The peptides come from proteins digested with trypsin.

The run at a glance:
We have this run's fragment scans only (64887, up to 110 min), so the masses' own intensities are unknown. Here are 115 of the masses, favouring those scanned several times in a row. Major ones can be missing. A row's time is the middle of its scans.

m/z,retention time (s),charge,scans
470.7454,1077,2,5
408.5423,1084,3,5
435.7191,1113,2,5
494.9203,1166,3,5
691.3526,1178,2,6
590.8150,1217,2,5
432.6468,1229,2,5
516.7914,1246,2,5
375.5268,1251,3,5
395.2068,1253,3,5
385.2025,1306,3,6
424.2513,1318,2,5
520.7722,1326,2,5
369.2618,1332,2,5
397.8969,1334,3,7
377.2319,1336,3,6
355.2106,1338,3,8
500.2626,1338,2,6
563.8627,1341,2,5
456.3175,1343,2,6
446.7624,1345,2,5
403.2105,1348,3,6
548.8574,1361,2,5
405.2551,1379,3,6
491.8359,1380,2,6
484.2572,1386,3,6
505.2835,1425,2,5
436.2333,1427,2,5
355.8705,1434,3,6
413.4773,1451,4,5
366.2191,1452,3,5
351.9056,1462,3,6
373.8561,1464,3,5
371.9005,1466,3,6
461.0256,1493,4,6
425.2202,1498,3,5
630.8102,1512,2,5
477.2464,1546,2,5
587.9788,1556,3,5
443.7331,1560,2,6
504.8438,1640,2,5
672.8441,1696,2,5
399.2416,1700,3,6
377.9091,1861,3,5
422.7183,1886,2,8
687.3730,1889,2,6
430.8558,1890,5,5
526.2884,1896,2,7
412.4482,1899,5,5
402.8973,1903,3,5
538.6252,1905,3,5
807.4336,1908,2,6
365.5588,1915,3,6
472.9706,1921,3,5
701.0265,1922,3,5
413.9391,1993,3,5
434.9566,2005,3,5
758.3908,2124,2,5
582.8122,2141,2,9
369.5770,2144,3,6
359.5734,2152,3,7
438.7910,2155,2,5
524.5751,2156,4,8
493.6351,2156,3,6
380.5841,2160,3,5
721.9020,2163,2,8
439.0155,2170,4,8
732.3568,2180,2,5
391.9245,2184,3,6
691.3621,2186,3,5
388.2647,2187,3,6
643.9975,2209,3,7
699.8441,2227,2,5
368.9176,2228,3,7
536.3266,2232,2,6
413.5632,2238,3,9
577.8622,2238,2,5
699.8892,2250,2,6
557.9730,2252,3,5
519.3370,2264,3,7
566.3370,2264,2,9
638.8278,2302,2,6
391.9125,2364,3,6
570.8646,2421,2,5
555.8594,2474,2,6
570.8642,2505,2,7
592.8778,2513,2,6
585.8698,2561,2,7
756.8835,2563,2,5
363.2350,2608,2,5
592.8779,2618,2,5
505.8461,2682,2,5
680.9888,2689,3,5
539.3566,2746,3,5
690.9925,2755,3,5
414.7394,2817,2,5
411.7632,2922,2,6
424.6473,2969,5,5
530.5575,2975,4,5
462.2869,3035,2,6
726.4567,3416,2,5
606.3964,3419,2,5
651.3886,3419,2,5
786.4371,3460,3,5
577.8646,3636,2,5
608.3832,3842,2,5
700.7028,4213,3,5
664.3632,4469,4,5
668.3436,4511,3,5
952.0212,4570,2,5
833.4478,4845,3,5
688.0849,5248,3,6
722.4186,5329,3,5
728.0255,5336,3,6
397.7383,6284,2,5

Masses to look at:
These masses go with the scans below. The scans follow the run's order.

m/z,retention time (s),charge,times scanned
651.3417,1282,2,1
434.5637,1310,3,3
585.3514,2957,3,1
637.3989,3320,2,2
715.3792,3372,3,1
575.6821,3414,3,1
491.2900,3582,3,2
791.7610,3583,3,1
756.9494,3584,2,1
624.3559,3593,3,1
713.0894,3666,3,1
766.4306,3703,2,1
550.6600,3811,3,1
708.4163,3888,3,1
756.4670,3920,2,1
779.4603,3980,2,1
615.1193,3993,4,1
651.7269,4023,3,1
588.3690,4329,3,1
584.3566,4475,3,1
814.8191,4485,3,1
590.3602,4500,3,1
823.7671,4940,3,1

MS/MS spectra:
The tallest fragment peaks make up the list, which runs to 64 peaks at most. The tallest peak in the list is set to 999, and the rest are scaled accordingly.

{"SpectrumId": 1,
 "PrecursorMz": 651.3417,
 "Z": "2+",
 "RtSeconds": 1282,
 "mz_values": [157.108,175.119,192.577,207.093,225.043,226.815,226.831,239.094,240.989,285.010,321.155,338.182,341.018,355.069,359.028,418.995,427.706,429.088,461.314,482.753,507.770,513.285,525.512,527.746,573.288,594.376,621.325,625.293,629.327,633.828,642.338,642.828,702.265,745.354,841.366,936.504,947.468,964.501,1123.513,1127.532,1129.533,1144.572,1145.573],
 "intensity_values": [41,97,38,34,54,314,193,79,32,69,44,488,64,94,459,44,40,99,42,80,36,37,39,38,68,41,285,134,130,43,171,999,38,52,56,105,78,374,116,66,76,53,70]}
Proposed peptides:
#1 [TMTpro]-RSETGEYR (85%)
#2 something unlisted (15%)
Annotation: 157.108 = y1-H2O | 175.119 = y1 | 321.155 = y2-NH3 | 338.182 = y2 | 461.314 = b1 | 482.753 = b6^2 | 625.293 = y5 | 642.338 = precursor-H2O^2 | 642.828 = precursor-NH3^2 | 841.366 = y7 | 936.504 = a6 | 947.468 = b6-NH3 | 964.501 = b6

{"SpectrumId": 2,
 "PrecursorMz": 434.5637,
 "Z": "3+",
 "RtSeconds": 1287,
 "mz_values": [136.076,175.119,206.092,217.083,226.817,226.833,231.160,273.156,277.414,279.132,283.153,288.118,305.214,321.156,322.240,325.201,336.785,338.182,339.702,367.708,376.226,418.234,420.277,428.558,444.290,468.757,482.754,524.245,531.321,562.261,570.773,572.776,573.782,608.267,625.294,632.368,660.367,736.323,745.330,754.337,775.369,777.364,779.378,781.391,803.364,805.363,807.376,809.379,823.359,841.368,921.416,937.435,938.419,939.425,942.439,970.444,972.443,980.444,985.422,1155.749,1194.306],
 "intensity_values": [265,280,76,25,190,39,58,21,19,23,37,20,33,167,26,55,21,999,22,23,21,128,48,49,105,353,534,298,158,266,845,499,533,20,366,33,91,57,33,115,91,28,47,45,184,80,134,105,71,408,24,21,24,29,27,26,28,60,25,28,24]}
Same neutral mass as scan 1, at another charge and at about the same time. Recurring here: that scan's b6^2, y1, y2, y5 and y7.
Proposed peptides:
#1 [TMTpro]-RSETGEYR (99%)
Annotation: 136.076 = imm(Y) | 175.119 = y1 | 217.083 = SE internal | 231.160 = b1^2 | 288.118 = ETG internal | 305.214 = tag ion | 321.156 = y2-NH3 | 338.182 = y2 | 418.234 = b5^2 | 428.558 = precursor-H2O^3 | 482.754 = b6^2 | 524.245 = y4 | 531.321 = b2-NH3 | 608.267 = y5-NH3 | 625.294 = y5 | 660.367 = b3-NH3 | 736.323 = y6-H2O | 754.337 = y6 | 823.359 = y7-H2O | 841.368 = y7

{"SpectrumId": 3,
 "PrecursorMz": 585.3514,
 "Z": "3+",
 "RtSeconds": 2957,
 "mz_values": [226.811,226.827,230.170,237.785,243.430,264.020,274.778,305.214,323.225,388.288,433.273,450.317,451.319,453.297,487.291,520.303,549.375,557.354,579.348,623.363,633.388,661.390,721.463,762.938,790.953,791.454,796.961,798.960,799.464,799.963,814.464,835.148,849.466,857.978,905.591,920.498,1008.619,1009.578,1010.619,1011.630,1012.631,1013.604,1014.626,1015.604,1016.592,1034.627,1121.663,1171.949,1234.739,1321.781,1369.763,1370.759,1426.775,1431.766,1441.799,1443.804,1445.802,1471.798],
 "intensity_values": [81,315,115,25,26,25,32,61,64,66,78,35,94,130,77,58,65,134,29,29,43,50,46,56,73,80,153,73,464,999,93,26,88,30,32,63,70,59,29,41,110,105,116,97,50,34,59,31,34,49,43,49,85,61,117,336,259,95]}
Proposed peptides:
#1 [TMTpro]-QSISEAINK[TMTpro]R (90%)
Annotation: 305.214 = tag ion | 433.273 = b1 | 453.297 = y5^2 | 520.303 = b2 | 579.348 = precursor-H2O^3 | 633.388 = b3 | 661.390 = y9^2 | 721.463 = y3 | 849.466 = b5 | 905.591 = y5 | 920.498 = b6 | 1034.627 = y6 | 1121.663 = y7 | 1234.739 = y8 | 1321.781 = y9

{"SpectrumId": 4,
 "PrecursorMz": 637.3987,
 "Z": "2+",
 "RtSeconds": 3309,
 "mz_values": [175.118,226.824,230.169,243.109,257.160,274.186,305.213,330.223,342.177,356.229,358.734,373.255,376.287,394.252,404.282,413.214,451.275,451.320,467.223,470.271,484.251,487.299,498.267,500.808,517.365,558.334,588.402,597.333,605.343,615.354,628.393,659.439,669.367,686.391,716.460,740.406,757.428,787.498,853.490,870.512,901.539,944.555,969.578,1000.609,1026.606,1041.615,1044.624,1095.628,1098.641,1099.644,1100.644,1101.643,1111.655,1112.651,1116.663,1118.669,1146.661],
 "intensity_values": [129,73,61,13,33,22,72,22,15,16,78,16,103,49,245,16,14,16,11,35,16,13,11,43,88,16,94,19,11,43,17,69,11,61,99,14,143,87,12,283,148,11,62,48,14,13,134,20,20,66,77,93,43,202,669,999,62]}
Proposed peptides:
#1 [TMTpro]-VIAAGANVVR (99%)
Annotation: 175.118 = y1 | 243.109 = GAN internal | 257.160 = y2-NH3 | 274.186 = y2 | 305.213 = tag ion | 342.177 = GANV internal | 356.229 = y3-NH3 | 373.255 = y3 | 376.287 = a1 | 404.282 = b1 | 470.271 = y4-NH3 | 487.299 = y4 | 517.365 = b2 | 558.334 = y5 | 588.402 = b3 | 615.354 = y6 | 628.393 = precursor-H2O^2 | 659.439 = b4 | 669.367 = y7-NH3 | 686.391 = y7 | 716.460 = b5 | 740.406 = y8-NH3 | 757.428 = y8 | 787.498 = b6 | 853.490 = y9-NH3 | 870.512 = y9 | 901.539 = b7 | 1000.609 = b8

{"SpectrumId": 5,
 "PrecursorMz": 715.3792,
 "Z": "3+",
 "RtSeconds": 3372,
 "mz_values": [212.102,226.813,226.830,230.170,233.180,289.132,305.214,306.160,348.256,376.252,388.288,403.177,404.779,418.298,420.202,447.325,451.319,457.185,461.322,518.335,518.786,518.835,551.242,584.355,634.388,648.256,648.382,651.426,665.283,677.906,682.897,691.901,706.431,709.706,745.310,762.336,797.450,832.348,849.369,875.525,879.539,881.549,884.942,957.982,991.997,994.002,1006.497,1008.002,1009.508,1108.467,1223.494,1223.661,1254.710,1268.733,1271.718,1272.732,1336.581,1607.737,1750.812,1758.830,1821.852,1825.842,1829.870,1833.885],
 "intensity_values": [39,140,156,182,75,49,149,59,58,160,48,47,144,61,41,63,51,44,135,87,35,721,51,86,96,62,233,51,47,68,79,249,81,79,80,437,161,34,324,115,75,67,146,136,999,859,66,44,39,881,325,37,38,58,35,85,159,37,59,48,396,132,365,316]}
Proposed peptides:
#1 [TMTpro]-AK[TMTpro]IDMQSPNMNMR (99%)
Annotation: 212.102 = PN internal | 289.132 = y2-NH3 | 305.214 = tag ion | 306.160 = y2 | 348.256 = a1 | 376.252 = b1 | 403.177 = y3-NH3 | 404.779 = b2^2 | 420.202 = y3 | 457.185 = PNMN internal | 461.322 = b3^2 | 518.835 = b4^2 | 551.242 = y4 | 584.355 = b5^2 | 648.256 = y5-NH3 | 648.382 = b6^2 | 665.283 = y5 | 682.897 = b7-H2O^2 | 691.901 = b7^2 | 709.706 = precursor-NH3^3 | 745.310 = y6-NH3 | 762.336 = y6 | 797.450 = b9^2 | 832.348 = y7-NH3 | 849.369 = y7 | 884.942 = y12^2 | 1108.467 = y9 | 1223.494 = y10 | 1336.581 = y11

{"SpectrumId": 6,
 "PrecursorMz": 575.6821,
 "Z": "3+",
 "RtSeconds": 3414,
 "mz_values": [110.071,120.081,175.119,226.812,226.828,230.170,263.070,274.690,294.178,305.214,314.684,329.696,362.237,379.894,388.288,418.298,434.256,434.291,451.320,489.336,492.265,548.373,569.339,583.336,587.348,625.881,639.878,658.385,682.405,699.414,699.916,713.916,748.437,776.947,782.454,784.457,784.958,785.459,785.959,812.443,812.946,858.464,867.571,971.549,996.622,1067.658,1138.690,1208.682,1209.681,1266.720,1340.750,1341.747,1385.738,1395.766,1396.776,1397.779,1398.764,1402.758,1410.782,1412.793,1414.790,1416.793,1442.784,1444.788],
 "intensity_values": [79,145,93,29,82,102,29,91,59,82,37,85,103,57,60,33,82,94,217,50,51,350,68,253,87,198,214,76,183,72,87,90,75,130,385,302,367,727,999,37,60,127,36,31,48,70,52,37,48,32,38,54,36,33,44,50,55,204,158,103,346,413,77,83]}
Proposed peptides:
#1 [TMTpro]-GPQAAEIFK[TMTpro]R (90%)
Annotation: 120.081 = imm(F) | 175.119 = y1 | 305.214 = tag ion | 362.237 = b1 | 434.291 = y4^2 | 569.339 = b3-H2O | 587.348 = b3 | 658.385 = b4 | 682.405 = y9^2 | 858.464 = b6 | 867.571 = y4 | 971.549 = b7 | 996.622 = y5 | 1067.658 = y6 | 1138.690 = y7

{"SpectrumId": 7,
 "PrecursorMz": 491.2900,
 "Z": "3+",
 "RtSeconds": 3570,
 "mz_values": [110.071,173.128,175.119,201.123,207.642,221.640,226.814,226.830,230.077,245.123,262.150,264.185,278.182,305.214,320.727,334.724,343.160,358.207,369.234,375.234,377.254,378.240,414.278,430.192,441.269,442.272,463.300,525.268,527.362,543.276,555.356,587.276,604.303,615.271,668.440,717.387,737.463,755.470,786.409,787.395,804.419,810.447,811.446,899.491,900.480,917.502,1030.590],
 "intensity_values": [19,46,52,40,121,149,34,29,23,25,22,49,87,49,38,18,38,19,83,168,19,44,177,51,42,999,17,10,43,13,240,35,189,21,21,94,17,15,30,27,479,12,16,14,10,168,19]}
Proposed peptides:
#1 [TMTpro]-HIISINDLSR (99%)
Annotation: 110.071 = imm(H) | 173.128 = IS-CO internal | 175.119 = y1 | 201.123 = IS internal | 221.640 = b1^2 | 230.077 = ND internal | 245.123 = y2-NH3 | 262.150 = y2 | 278.182 = b2^2 | 305.214 = tag ion | 334.724 = b3^2 | 343.160 = IND internal | 358.207 = y3-NH3 | 369.234 = b4-H2O^2 | 375.234 = y3 | 378.240 = b4^2 | 414.278 = a1 | 430.192 = SIND internal | 442.272 = b1 | 527.362 = a2 | 555.356 = b2 | 587.276 = y5-NH3 | 604.303 = y5 | 668.440 = b3 | 717.387 = y6 | 737.463 = b4-H2O | 755.470 = b4 | 786.409 = y7-H2O | 787.395 = y7-NH3 | 804.419 = y7 | 899.491 = y8-H2O | 900.480 = y8-NH3 | 917.502 = y8 | 1030.590 = y9

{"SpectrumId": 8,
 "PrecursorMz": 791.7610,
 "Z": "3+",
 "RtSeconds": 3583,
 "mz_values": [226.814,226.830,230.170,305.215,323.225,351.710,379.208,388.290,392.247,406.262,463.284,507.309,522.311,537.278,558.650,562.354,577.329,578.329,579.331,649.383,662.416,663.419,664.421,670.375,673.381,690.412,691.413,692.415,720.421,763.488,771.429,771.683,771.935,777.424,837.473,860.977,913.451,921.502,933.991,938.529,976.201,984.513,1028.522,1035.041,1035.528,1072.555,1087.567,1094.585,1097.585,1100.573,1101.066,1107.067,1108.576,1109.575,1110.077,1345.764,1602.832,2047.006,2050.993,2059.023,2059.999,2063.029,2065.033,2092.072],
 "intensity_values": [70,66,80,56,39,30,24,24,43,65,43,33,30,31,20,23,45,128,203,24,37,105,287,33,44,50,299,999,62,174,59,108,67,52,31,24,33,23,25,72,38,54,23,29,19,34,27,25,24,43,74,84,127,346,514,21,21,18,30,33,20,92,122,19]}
Proposed peptides:
#1 [TMTpro]-TTYTQEK[TMTpro]NVYSAFGR (90%)
Annotation: 305.215 = tag ion | 379.208 = y3 | 406.262 = b1 | 507.309 = b2 | 537.278 = y5 | 670.375 = b3 | 673.381 = y9^2 | 771.429 = b4 | 837.473 = b9^2 | 913.451 = y8 | 933.991 = y13^2 | 984.513 = y14^2 | 1028.522 = b6 | 1345.764 = y9

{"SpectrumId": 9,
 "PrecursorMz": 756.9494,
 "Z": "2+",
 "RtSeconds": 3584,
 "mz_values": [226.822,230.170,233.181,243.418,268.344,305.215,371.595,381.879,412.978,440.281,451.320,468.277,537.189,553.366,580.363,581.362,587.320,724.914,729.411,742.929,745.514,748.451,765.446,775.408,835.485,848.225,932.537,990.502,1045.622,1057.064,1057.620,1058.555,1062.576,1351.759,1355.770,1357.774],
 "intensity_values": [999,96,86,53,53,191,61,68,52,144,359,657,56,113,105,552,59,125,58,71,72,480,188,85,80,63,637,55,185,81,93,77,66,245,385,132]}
Proposed peptides:
#1 [TMTpro]-YLPSPAEK[TMTpro] (99%)
Annotation: 305.215 = tag ion | 440.281 = a1 | 451.320 = y1 | 468.277 = b1 | 553.366 = a2 | 580.363 = y2 | 581.362 = b2 | 748.451 = y4 | 765.446 = b4 | 835.485 = y5 | 932.537 = y6 | 1045.622 = y7 | 1062.576 = b7

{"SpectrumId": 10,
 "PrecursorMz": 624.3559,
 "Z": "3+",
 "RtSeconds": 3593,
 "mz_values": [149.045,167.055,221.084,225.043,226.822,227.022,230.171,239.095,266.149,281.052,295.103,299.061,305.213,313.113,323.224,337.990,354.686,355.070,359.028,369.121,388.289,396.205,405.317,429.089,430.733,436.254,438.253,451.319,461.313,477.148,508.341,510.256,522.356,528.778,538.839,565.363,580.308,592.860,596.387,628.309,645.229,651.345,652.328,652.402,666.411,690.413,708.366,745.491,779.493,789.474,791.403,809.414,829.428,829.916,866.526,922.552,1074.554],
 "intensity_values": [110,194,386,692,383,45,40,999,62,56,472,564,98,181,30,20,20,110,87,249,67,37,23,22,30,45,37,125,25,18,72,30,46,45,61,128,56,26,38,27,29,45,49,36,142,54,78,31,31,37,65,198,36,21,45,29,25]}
Proposed peptides:
#1 [TMTpro]-GSMAGTPVSITGGK[TMTpro] (99%)
Annotation: 305.213 = tag ion | 451.319 = y1 | 508.341 = y2 | 565.363 = y3 | 580.308 = b3 | 651.345 = b4 | 666.411 = y4 | 708.366 = b5 | 779.493 = y5 | 791.403 = b6-H2O | 809.414 = b6 | 866.526 = y6 | 1074.554 = b9-H2O

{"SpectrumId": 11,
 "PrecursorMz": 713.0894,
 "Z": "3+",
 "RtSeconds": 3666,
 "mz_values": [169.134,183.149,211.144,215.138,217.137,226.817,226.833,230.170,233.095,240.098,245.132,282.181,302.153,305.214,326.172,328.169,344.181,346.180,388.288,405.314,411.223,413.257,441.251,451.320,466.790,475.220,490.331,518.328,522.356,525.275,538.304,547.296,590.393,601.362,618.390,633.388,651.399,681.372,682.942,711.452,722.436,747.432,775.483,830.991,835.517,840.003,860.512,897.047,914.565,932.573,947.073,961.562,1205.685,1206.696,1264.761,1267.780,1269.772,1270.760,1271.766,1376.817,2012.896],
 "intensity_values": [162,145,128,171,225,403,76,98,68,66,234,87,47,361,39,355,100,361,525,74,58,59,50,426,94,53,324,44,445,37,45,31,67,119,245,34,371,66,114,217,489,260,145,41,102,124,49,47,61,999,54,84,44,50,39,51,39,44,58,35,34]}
Proposed peptides:
#1 LMTLEQGK[TMTpro]PLAEAK[TMTpro] (99%)
Annotation: 183.149 = PL-CO internal | 211.144 = PL internal | 215.138 = TL internal | 217.137 = a2 | 233.095 = MT internal | 245.132 = b2 | 282.181 = PLA internal | 305.214 = tag ion | 326.172 = TLE-H2O internal | 328.169 = b3-H2O | 344.181 = TLE internal | 346.180 = b3 | 411.223 = PLAE internal | 441.251 = b4-H2O | 451.320 = y1 | 466.790 = y6^2 | 475.220 = MTLE internal | 490.331 = GK[TMTpro] internal | 522.356 = y2 | 618.390 = QGK[TMTpro] internal | 633.388 = y3-H2O | 651.399 = y3 | 682.942 = y7^2 | 711.452 = y8^2 | 722.436 = y4 | 747.432 = EQGK[TMTpro] internal | 775.483 = y9^2 | 830.991 = y10-H2O^2 | 835.517 = y5 | 840.003 = y10^2 | 914.565 = y6-H2O | 932.573 = y6 | 947.073 = y12^2 | 1205.685 = b8 | 1206.696 = b8 isotope

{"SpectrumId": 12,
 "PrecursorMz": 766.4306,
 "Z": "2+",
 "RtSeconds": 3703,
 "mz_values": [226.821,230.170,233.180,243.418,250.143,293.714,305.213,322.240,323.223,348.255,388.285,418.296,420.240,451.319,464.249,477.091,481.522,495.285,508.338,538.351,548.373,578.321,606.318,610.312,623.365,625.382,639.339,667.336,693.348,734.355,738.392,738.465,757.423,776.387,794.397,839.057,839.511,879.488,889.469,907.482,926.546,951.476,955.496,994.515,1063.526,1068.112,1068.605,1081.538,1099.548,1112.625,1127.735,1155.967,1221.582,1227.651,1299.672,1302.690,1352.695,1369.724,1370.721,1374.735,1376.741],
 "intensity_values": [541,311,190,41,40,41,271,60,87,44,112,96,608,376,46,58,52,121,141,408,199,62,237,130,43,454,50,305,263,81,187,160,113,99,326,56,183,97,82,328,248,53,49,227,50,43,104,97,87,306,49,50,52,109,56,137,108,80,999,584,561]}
Proposed peptides:
#1 [TMTpro]-DWSTLSSK[TMTpro] (99%)
Annotation: 305.213 = tag ion | 420.240 = b1 | 451.319 = y1 | 538.351 = y2 | 578.321 = a2 | 606.318 = b2 | 625.382 = y3 | 693.348 = b3 | 738.465 = y4 | 757.423 = precursor-H2O^2 | 776.387 = b4-H2O | 794.397 = b4 | 839.511 = y5 | 879.488 = a5 | 889.469 = b5-H2O | 907.482 = b5 | 926.546 = y6 | 994.515 = b6 | 1063.526 = b7-H2O | 1081.538 = b7 | 1112.625 = y7

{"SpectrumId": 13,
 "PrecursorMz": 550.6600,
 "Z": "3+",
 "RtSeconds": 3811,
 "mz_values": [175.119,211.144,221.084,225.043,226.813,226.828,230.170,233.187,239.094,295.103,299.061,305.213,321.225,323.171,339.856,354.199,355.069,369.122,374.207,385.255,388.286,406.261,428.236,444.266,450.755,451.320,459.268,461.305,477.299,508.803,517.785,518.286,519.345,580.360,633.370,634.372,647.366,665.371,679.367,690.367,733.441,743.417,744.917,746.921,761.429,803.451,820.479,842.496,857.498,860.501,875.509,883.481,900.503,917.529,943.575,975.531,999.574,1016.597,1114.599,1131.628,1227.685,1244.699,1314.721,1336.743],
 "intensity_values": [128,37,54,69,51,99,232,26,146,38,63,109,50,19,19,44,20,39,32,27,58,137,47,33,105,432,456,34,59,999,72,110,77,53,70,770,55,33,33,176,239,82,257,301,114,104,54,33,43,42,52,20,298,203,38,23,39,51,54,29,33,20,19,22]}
Proposed peptides:
#1 [TMTpro]-TIDVPLYVNRR (99%)
Annotation: 175.119 = y1 | 211.144 = PL internal | 305.213 = tag ion | 354.199 = y5^2 | 374.207 = PLY internal | 406.261 = b1 | 428.236 = y3-NH3 | 450.755 = y7-NH3^2 | 459.268 = y7^2 | 508.803 = y8^2 | 519.345 = b2 | 634.372 = b3 | 690.367 = y5-NH3 | 733.441 = b4 | 743.417 = PLYVNR internal | 803.451 = y6-NH3 | 820.479 = y6 | 900.503 = y7-NH3 | 917.529 = y7 | 943.575 = b6 | 999.574 = y8-NH3 | 1016.597 = y8 | 1114.599 = y9-NH3 | 1131.628 = y9 | 1227.685 = y10-NH3 | 1244.699 = y10

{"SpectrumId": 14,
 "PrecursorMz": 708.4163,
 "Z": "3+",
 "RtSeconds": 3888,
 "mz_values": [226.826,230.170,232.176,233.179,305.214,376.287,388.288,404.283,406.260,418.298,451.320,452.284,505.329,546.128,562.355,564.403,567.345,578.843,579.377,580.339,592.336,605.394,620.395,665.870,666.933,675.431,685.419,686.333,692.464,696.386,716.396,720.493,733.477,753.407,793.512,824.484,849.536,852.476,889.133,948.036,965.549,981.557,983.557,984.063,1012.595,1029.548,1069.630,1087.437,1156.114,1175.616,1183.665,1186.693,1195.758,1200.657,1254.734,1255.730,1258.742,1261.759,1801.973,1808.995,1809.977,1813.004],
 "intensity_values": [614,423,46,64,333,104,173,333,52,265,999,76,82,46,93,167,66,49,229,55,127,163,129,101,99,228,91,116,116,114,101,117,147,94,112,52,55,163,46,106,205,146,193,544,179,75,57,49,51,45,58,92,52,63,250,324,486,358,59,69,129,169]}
Proposed peptides:
#1 [TMTpro]-GEK[TMTpro]MEFTIQK[TMTpro] (99%)
Annotation: 305.214 = tag ion | 451.320 = y1 | 562.355 = y2-NH3 | 579.377 = y2 | 592.336 = b5^2 | 665.870 = b6^2 | 675.431 = y3-NH3 | 692.464 = y3 | 716.396 = b7^2 | 793.512 = y4 | 1069.630 = y6 | 1183.665 = b5 | 1200.657 = y7
Probably mixed in: [TMTpro]-VYEGVLK[TMTpro], charge 2, m/z 708.44; its peaks: 564.403 = y2 | 567.345 = b2 | 696.386 = b3 | 720.493 = y4 | 753.407 = b4 | 849.536 = y5 | 852.476 = b5 | 1012.595 = y6

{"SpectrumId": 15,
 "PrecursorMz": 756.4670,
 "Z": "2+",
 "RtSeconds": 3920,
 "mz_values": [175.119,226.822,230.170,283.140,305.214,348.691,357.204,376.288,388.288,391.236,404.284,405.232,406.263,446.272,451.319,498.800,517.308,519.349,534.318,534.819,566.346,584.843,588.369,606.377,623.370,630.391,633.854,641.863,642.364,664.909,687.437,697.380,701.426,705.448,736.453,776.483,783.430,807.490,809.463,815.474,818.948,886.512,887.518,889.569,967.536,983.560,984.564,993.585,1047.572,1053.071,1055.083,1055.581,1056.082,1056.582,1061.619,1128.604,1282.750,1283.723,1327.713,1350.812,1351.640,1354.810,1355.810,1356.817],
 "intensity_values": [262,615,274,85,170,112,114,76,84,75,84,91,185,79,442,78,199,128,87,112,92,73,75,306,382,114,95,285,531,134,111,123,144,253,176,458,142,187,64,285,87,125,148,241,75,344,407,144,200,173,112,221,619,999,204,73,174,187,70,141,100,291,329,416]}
Proposed peptides:
#1 [TMTpro]-TLSVAIGDK[TMTpro] (99%)
Annotation: 305.214 = tag ion | 406.263 = b1 | 451.319 = y1 | 519.349 = b2 | 566.346 = y2 | 588.369 = b3-H2O | 606.377 = b3 | 623.370 = y3 | 687.437 = b4-H2O | 705.448 = b4 | 736.453 = y4 | 776.483 = b5 | 807.490 = y5 | 889.569 = b6 | 993.585 = y7 | 1061.619 = b8

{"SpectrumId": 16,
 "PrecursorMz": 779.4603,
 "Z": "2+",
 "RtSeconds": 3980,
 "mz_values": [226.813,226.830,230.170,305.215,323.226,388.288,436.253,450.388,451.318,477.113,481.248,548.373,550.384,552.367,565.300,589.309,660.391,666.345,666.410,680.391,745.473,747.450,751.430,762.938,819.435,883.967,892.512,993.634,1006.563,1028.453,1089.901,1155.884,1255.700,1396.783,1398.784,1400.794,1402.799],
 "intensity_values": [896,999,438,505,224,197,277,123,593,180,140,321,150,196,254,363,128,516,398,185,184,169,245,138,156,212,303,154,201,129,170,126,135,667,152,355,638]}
Proposed peptides:
#1 [TMTpro]-MQ[Deamidated]TIINTK[TMTpro] (99%)
Annotation: 305.215 = tag ion | 436.253 = b1 | 451.318 = y1 | 552.367 = y2 | 565.300 = b2 | 666.345 = b3 | 666.410 = y3 | 892.512 = b5 | 993.634 = y6 | 1006.563 = b6

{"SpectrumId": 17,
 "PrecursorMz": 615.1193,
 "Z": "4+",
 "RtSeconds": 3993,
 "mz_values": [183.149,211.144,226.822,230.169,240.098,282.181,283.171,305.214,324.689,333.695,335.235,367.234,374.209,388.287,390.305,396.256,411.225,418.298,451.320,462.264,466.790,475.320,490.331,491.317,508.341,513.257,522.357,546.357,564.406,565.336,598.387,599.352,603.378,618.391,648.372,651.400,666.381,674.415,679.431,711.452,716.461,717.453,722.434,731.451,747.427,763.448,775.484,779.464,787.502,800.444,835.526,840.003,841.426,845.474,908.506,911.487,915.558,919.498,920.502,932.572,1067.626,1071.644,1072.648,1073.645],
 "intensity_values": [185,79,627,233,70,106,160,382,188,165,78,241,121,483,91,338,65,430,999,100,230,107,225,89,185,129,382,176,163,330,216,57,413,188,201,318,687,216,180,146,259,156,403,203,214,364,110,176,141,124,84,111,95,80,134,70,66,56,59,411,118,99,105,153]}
Compared with scan 11, the neutral mass is about 320.20 Da heavier. Recurring here: scan 11's y3, y4, y5, y6, y6^2, y8^2, y9^2 and y10^2. Moved by the same mass: that scan's b2 to 565.336, b3 to 666.381.
Proposed peptides:
#1 [TMTpro]-LM[Oxidation]TLEQGK[TMTpro]PLAEAK[TMTpro] (99%)
Annotation: 183.149 = PL-CO internal | 211.144 = PL internal | 282.181 = PLA internal | 305.214 = tag ion | 390.305 = a1 | 411.225 = PLAE internal | 418.298 = b1 | 451.320 = y1 | 466.790 = y6^2 | 490.331 = GK[TMTpro] internal | 522.357 = y2 | 565.336 = b2 | 618.391 = QGK[TMTpro] internal | 648.372 = b3-H2O | 651.400 = y3 | 666.381 = b3 | 711.452 = y8^2 | 722.434 = y4 | 747.427 = EQGK[TMTpro] internal | 763.448 = b8^2 | 775.484 = y9^2 | 779.464 = b4 | 835.526 = y5 | 840.003 = y10^2 | 908.506 = b5 | 932.572 = y6
Probably mixed in: [TMTpro]-AVAAGMNPM[Oxidation]DLK[TMTpro], charge 3, m/z 614.68; its peaks: 475.320 = b2 | 546.357 = b3 | 564.406 = y2 | 674.415 = b5 | 679.431 = y3 | 919.498 = b7

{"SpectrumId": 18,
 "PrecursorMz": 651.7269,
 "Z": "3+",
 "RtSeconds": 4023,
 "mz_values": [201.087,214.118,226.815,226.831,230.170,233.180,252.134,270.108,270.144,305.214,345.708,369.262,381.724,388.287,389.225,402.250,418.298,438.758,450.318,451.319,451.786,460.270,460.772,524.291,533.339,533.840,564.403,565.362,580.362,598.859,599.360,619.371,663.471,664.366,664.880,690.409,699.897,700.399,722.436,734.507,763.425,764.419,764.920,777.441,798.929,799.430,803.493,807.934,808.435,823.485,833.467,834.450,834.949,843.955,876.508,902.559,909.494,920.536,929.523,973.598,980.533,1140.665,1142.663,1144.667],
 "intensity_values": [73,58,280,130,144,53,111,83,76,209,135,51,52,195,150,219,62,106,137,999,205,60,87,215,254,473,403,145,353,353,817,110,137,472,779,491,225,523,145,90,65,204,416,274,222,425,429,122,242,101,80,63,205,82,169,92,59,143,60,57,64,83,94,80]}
Proposed peptides:
#1 [TMTpro]-SSANIVNGATAVIK[TMTpro] (99%)
Annotation: 305.214 = tag ion | 451.319 = y1 | 564.403 = y2 | 663.471 = y3 | 734.507 = y4 | 777.441 = b5 | 876.508 = b6

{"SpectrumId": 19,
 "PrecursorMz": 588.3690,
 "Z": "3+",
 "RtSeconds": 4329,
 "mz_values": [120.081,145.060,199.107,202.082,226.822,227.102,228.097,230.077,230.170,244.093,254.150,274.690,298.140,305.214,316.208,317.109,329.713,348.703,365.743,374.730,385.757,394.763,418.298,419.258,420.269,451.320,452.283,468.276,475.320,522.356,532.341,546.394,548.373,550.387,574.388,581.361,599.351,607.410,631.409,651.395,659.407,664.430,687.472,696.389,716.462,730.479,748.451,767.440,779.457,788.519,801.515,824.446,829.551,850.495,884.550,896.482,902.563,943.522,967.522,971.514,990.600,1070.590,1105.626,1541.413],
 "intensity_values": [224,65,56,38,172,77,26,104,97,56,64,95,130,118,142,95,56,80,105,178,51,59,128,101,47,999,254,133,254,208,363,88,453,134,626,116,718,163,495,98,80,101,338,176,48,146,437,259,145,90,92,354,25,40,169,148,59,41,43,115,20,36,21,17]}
Proposed peptides:
#1 [TMTpro]-NIVVATLPEAK[TMTpro] (99%)
Annotation: 298.140 = PEA internal | 305.214 = tag ion | 374.730 = y4^2 | 419.258 = b1 | 451.320 = y1 | 522.356 = y2 | 532.341 = b2 | 631.409 = b3 | 651.395 = y3 | 730.479 = b4 | 748.451 = y4 | 801.515 = b5 | 884.550 = b6-H2O | 902.563 = b6

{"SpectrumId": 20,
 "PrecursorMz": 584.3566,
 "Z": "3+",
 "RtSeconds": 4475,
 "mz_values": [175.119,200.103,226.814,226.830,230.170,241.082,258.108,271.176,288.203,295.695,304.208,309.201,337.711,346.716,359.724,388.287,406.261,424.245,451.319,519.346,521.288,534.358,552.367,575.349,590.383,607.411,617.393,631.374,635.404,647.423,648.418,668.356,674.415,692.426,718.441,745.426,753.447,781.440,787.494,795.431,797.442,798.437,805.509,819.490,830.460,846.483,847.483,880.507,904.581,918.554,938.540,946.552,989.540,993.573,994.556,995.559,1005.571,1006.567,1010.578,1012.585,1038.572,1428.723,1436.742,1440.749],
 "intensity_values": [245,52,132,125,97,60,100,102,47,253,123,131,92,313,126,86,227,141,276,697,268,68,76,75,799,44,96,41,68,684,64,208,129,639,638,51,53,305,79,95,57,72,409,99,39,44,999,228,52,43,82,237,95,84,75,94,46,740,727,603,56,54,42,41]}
Proposed peptides:
#1 [TMTpro]-TLAQEVLGT[Dehydrated]TK[TMTpro] (80%)
#2 [TMTpro]-TLAQEVLGTT[Dehydrated]K[TMTpro] (10%)
Annotation, assuming the first: 200.103 = AQ internal | 258.108 = QE internal | 309.201 = y3-H2O^2 | 337.711 = y4-H2O^2 | 346.716 = y4^2 | 406.261 = b1 | 451.319 = y1 | 519.346 = b2 | 534.358 = y2-H2O | 552.367 = y2 | 590.383 = b3 | 617.393 = y3-H2O | 635.404 = y3 | 674.415 = y4-H2O | 692.426 = y4 | 718.441 = b4 | 787.494 = y5-H2O | 805.509 = y5 | 819.490 = a5 | 830.460 = b5-NH3 | 847.483 = b5 | 904.581 = y6 | 918.554 = a6 | 946.552 = b6

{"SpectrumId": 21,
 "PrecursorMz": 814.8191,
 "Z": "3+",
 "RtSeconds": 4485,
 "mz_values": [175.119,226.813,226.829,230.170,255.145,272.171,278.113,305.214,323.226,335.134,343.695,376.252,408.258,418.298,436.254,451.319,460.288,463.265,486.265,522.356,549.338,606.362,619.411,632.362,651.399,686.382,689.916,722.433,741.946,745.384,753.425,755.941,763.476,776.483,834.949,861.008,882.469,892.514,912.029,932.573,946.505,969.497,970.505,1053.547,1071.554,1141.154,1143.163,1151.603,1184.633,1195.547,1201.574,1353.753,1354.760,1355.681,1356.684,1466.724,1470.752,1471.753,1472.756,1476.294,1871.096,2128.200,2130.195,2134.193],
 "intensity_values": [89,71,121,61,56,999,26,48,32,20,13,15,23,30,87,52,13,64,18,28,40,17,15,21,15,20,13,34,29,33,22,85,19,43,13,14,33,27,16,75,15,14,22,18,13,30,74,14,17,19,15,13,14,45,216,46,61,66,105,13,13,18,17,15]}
Relative to scan 11, this peptide measures about 305.19 Da heavier. Recurring here: that scan's y1, y2, y3, y4 and y6.
Proposed peptides:
#1 [TMTpro]-LMTLEQ[Deamidated]GK[TMTpro]PLAEAK[TMTpro] (90%)
Annotation: 305.214 = tag ion | 418.298 = b1 | 451.319 = y1 | 522.356 = y2 | 549.338 = b2 | 651.399 = y3 | 722.433 = y4 | 755.941 = b8^2 | 763.476 = b4 | 861.008 = b10^2 | 892.514 = b5 | 932.573 = y6

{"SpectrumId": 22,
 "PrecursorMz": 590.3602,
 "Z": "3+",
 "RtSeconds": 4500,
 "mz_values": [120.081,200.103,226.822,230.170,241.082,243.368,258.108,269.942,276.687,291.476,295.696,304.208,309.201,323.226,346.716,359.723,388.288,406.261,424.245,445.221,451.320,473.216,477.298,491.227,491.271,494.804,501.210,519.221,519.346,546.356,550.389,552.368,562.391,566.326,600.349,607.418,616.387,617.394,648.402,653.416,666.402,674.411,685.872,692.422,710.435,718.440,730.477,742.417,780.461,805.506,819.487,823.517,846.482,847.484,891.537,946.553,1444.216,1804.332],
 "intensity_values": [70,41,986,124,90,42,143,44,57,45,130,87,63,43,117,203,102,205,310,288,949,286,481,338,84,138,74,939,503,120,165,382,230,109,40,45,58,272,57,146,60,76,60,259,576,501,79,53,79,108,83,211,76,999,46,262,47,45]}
Proposed peptides:
#1 [TMTpro]-TLAQEVLGTTK[TMTpro] (99%)
Annotation: 200.103 = AQ internal | 258.108 = QE internal | 276.687 = y2^2 | 346.716 = y4-H2O^2 | 406.261 = b1 | 451.320 = y1 | 519.346 = b2 | 552.368 = y2 | 562.391 = a3 | 653.416 = y3 | 692.422 = y4-H2O | 710.435 = y4 | 718.440 = b4 | 805.506 = y5-H2O | 819.487 = a5 | 823.517 = y5 | 847.484 = b5 | 946.553 = b6

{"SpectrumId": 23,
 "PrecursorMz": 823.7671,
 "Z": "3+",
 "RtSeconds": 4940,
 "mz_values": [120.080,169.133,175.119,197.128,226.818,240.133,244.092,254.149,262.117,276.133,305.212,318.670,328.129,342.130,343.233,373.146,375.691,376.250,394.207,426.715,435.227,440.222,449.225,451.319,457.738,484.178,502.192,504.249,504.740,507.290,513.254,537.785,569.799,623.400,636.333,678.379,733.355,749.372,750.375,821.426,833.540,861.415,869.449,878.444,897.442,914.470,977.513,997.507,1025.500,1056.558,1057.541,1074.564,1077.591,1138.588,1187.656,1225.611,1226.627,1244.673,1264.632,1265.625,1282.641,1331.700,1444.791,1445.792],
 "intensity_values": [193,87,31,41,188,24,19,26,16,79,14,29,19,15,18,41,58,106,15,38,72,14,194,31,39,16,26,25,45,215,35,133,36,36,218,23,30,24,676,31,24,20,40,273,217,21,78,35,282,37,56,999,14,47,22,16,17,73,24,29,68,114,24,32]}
Proposed peptides:
#1 [TMTpro]-AMENFQISGIPVGANQSFVR (95%)
Annotation: 120.080 = imm(F) | 169.133 = PV-CO internal | 175.119 = y1 | 197.128 = PV internal | 244.092 = EN internal | 254.149 = PVG internal | 262.117 = NF internal | 276.133 = FQ internal | 305.212 = tag ion | 376.250 = b1 | 507.290 = b2 | 537.785 = y10^2 | 636.333 = b3 | 733.355 = b4-NH3 | 750.375 = b4 | 821.426 = y7 | 861.415 = y8-NH3 | 869.449 = a5 | 878.444 = y8 | 897.442 = b5 | 977.513 = y9 | 997.507 = a6 | 1025.500 = b6 | 1056.558 = y10-H2O | 1057.541 = y10-NH3 | 1074.564 = y10 | 1138.588 = b7 | 1187.656 = y11 | 1225.611 = b8 | 1244.673 = y12 | 1264.632 = b9-H2O | 1265.625 = b9-H2O isotope | 1282.641 = b9 | 1331.700 = y13 | 1444.791 = y14 | 1445.792 = y14 isotope

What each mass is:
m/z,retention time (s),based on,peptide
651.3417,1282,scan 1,[TMTpro]-RSETGEYR
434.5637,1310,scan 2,[TMTpro]-RSETGEYR
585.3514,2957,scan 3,[TMTpro]-QSISEAINK[TMTpro]R
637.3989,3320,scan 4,[TMTpro]-VIAAGANVVR
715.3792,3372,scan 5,[TMTpro]-AK[TMTpro]IDMQSPNMNMR
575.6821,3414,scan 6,[TMTpro]-GPQAAEIFK[TMTpro]R
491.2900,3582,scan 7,[TMTpro]-HIISINDLSR
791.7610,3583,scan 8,[TMTpro]-TTYTQEK[TMTpro]NVYSAFGR
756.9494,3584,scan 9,[TMTpro]-YLPSPAEK[TMTpro]
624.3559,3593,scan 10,[TMTpro]-GSMAGTPVSITGGK[TMTpro]
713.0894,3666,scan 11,LMTLEQGK[TMTpro]PLAEAK[TMTpro]
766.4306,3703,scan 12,[TMTpro]-DWSTLSSK[TMTpro]
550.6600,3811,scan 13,[TMTpro]-TIDVPLYVNRR
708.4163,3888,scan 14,[TMTpro]-GEK[TMTpro]MEFTIQK[TMTpro]
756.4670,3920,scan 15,[TMTpro]-TLSVAIGDK[TMTpro]
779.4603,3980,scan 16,[TMTpro]-MQ[Deamidated]TIINTK[TMTpro]
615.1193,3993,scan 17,[TMTpro]-LM[Oxidation]TLEQGK[TMTpro]PLAEAK[TMTpro]
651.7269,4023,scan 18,[TMTpro]-SSANIVNGATAVIK[TMTpro]
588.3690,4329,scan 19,[TMTpro]-NIVVATLPEAK[TMTpro]
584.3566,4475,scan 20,[TMTpro]-TLAQEVLGT[Dehydrated]TK[TMTpro] (site uncertain)
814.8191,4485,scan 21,[TMTpro]-LMTLEQ[Deamidated]GK[TMTpro]PLAEAK[TMTpro]
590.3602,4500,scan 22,[TMTpro]-TLAQEVLGTTK[TMTpro]
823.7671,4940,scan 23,[TMTpro]-AMENFQISGIPVGANQSFVR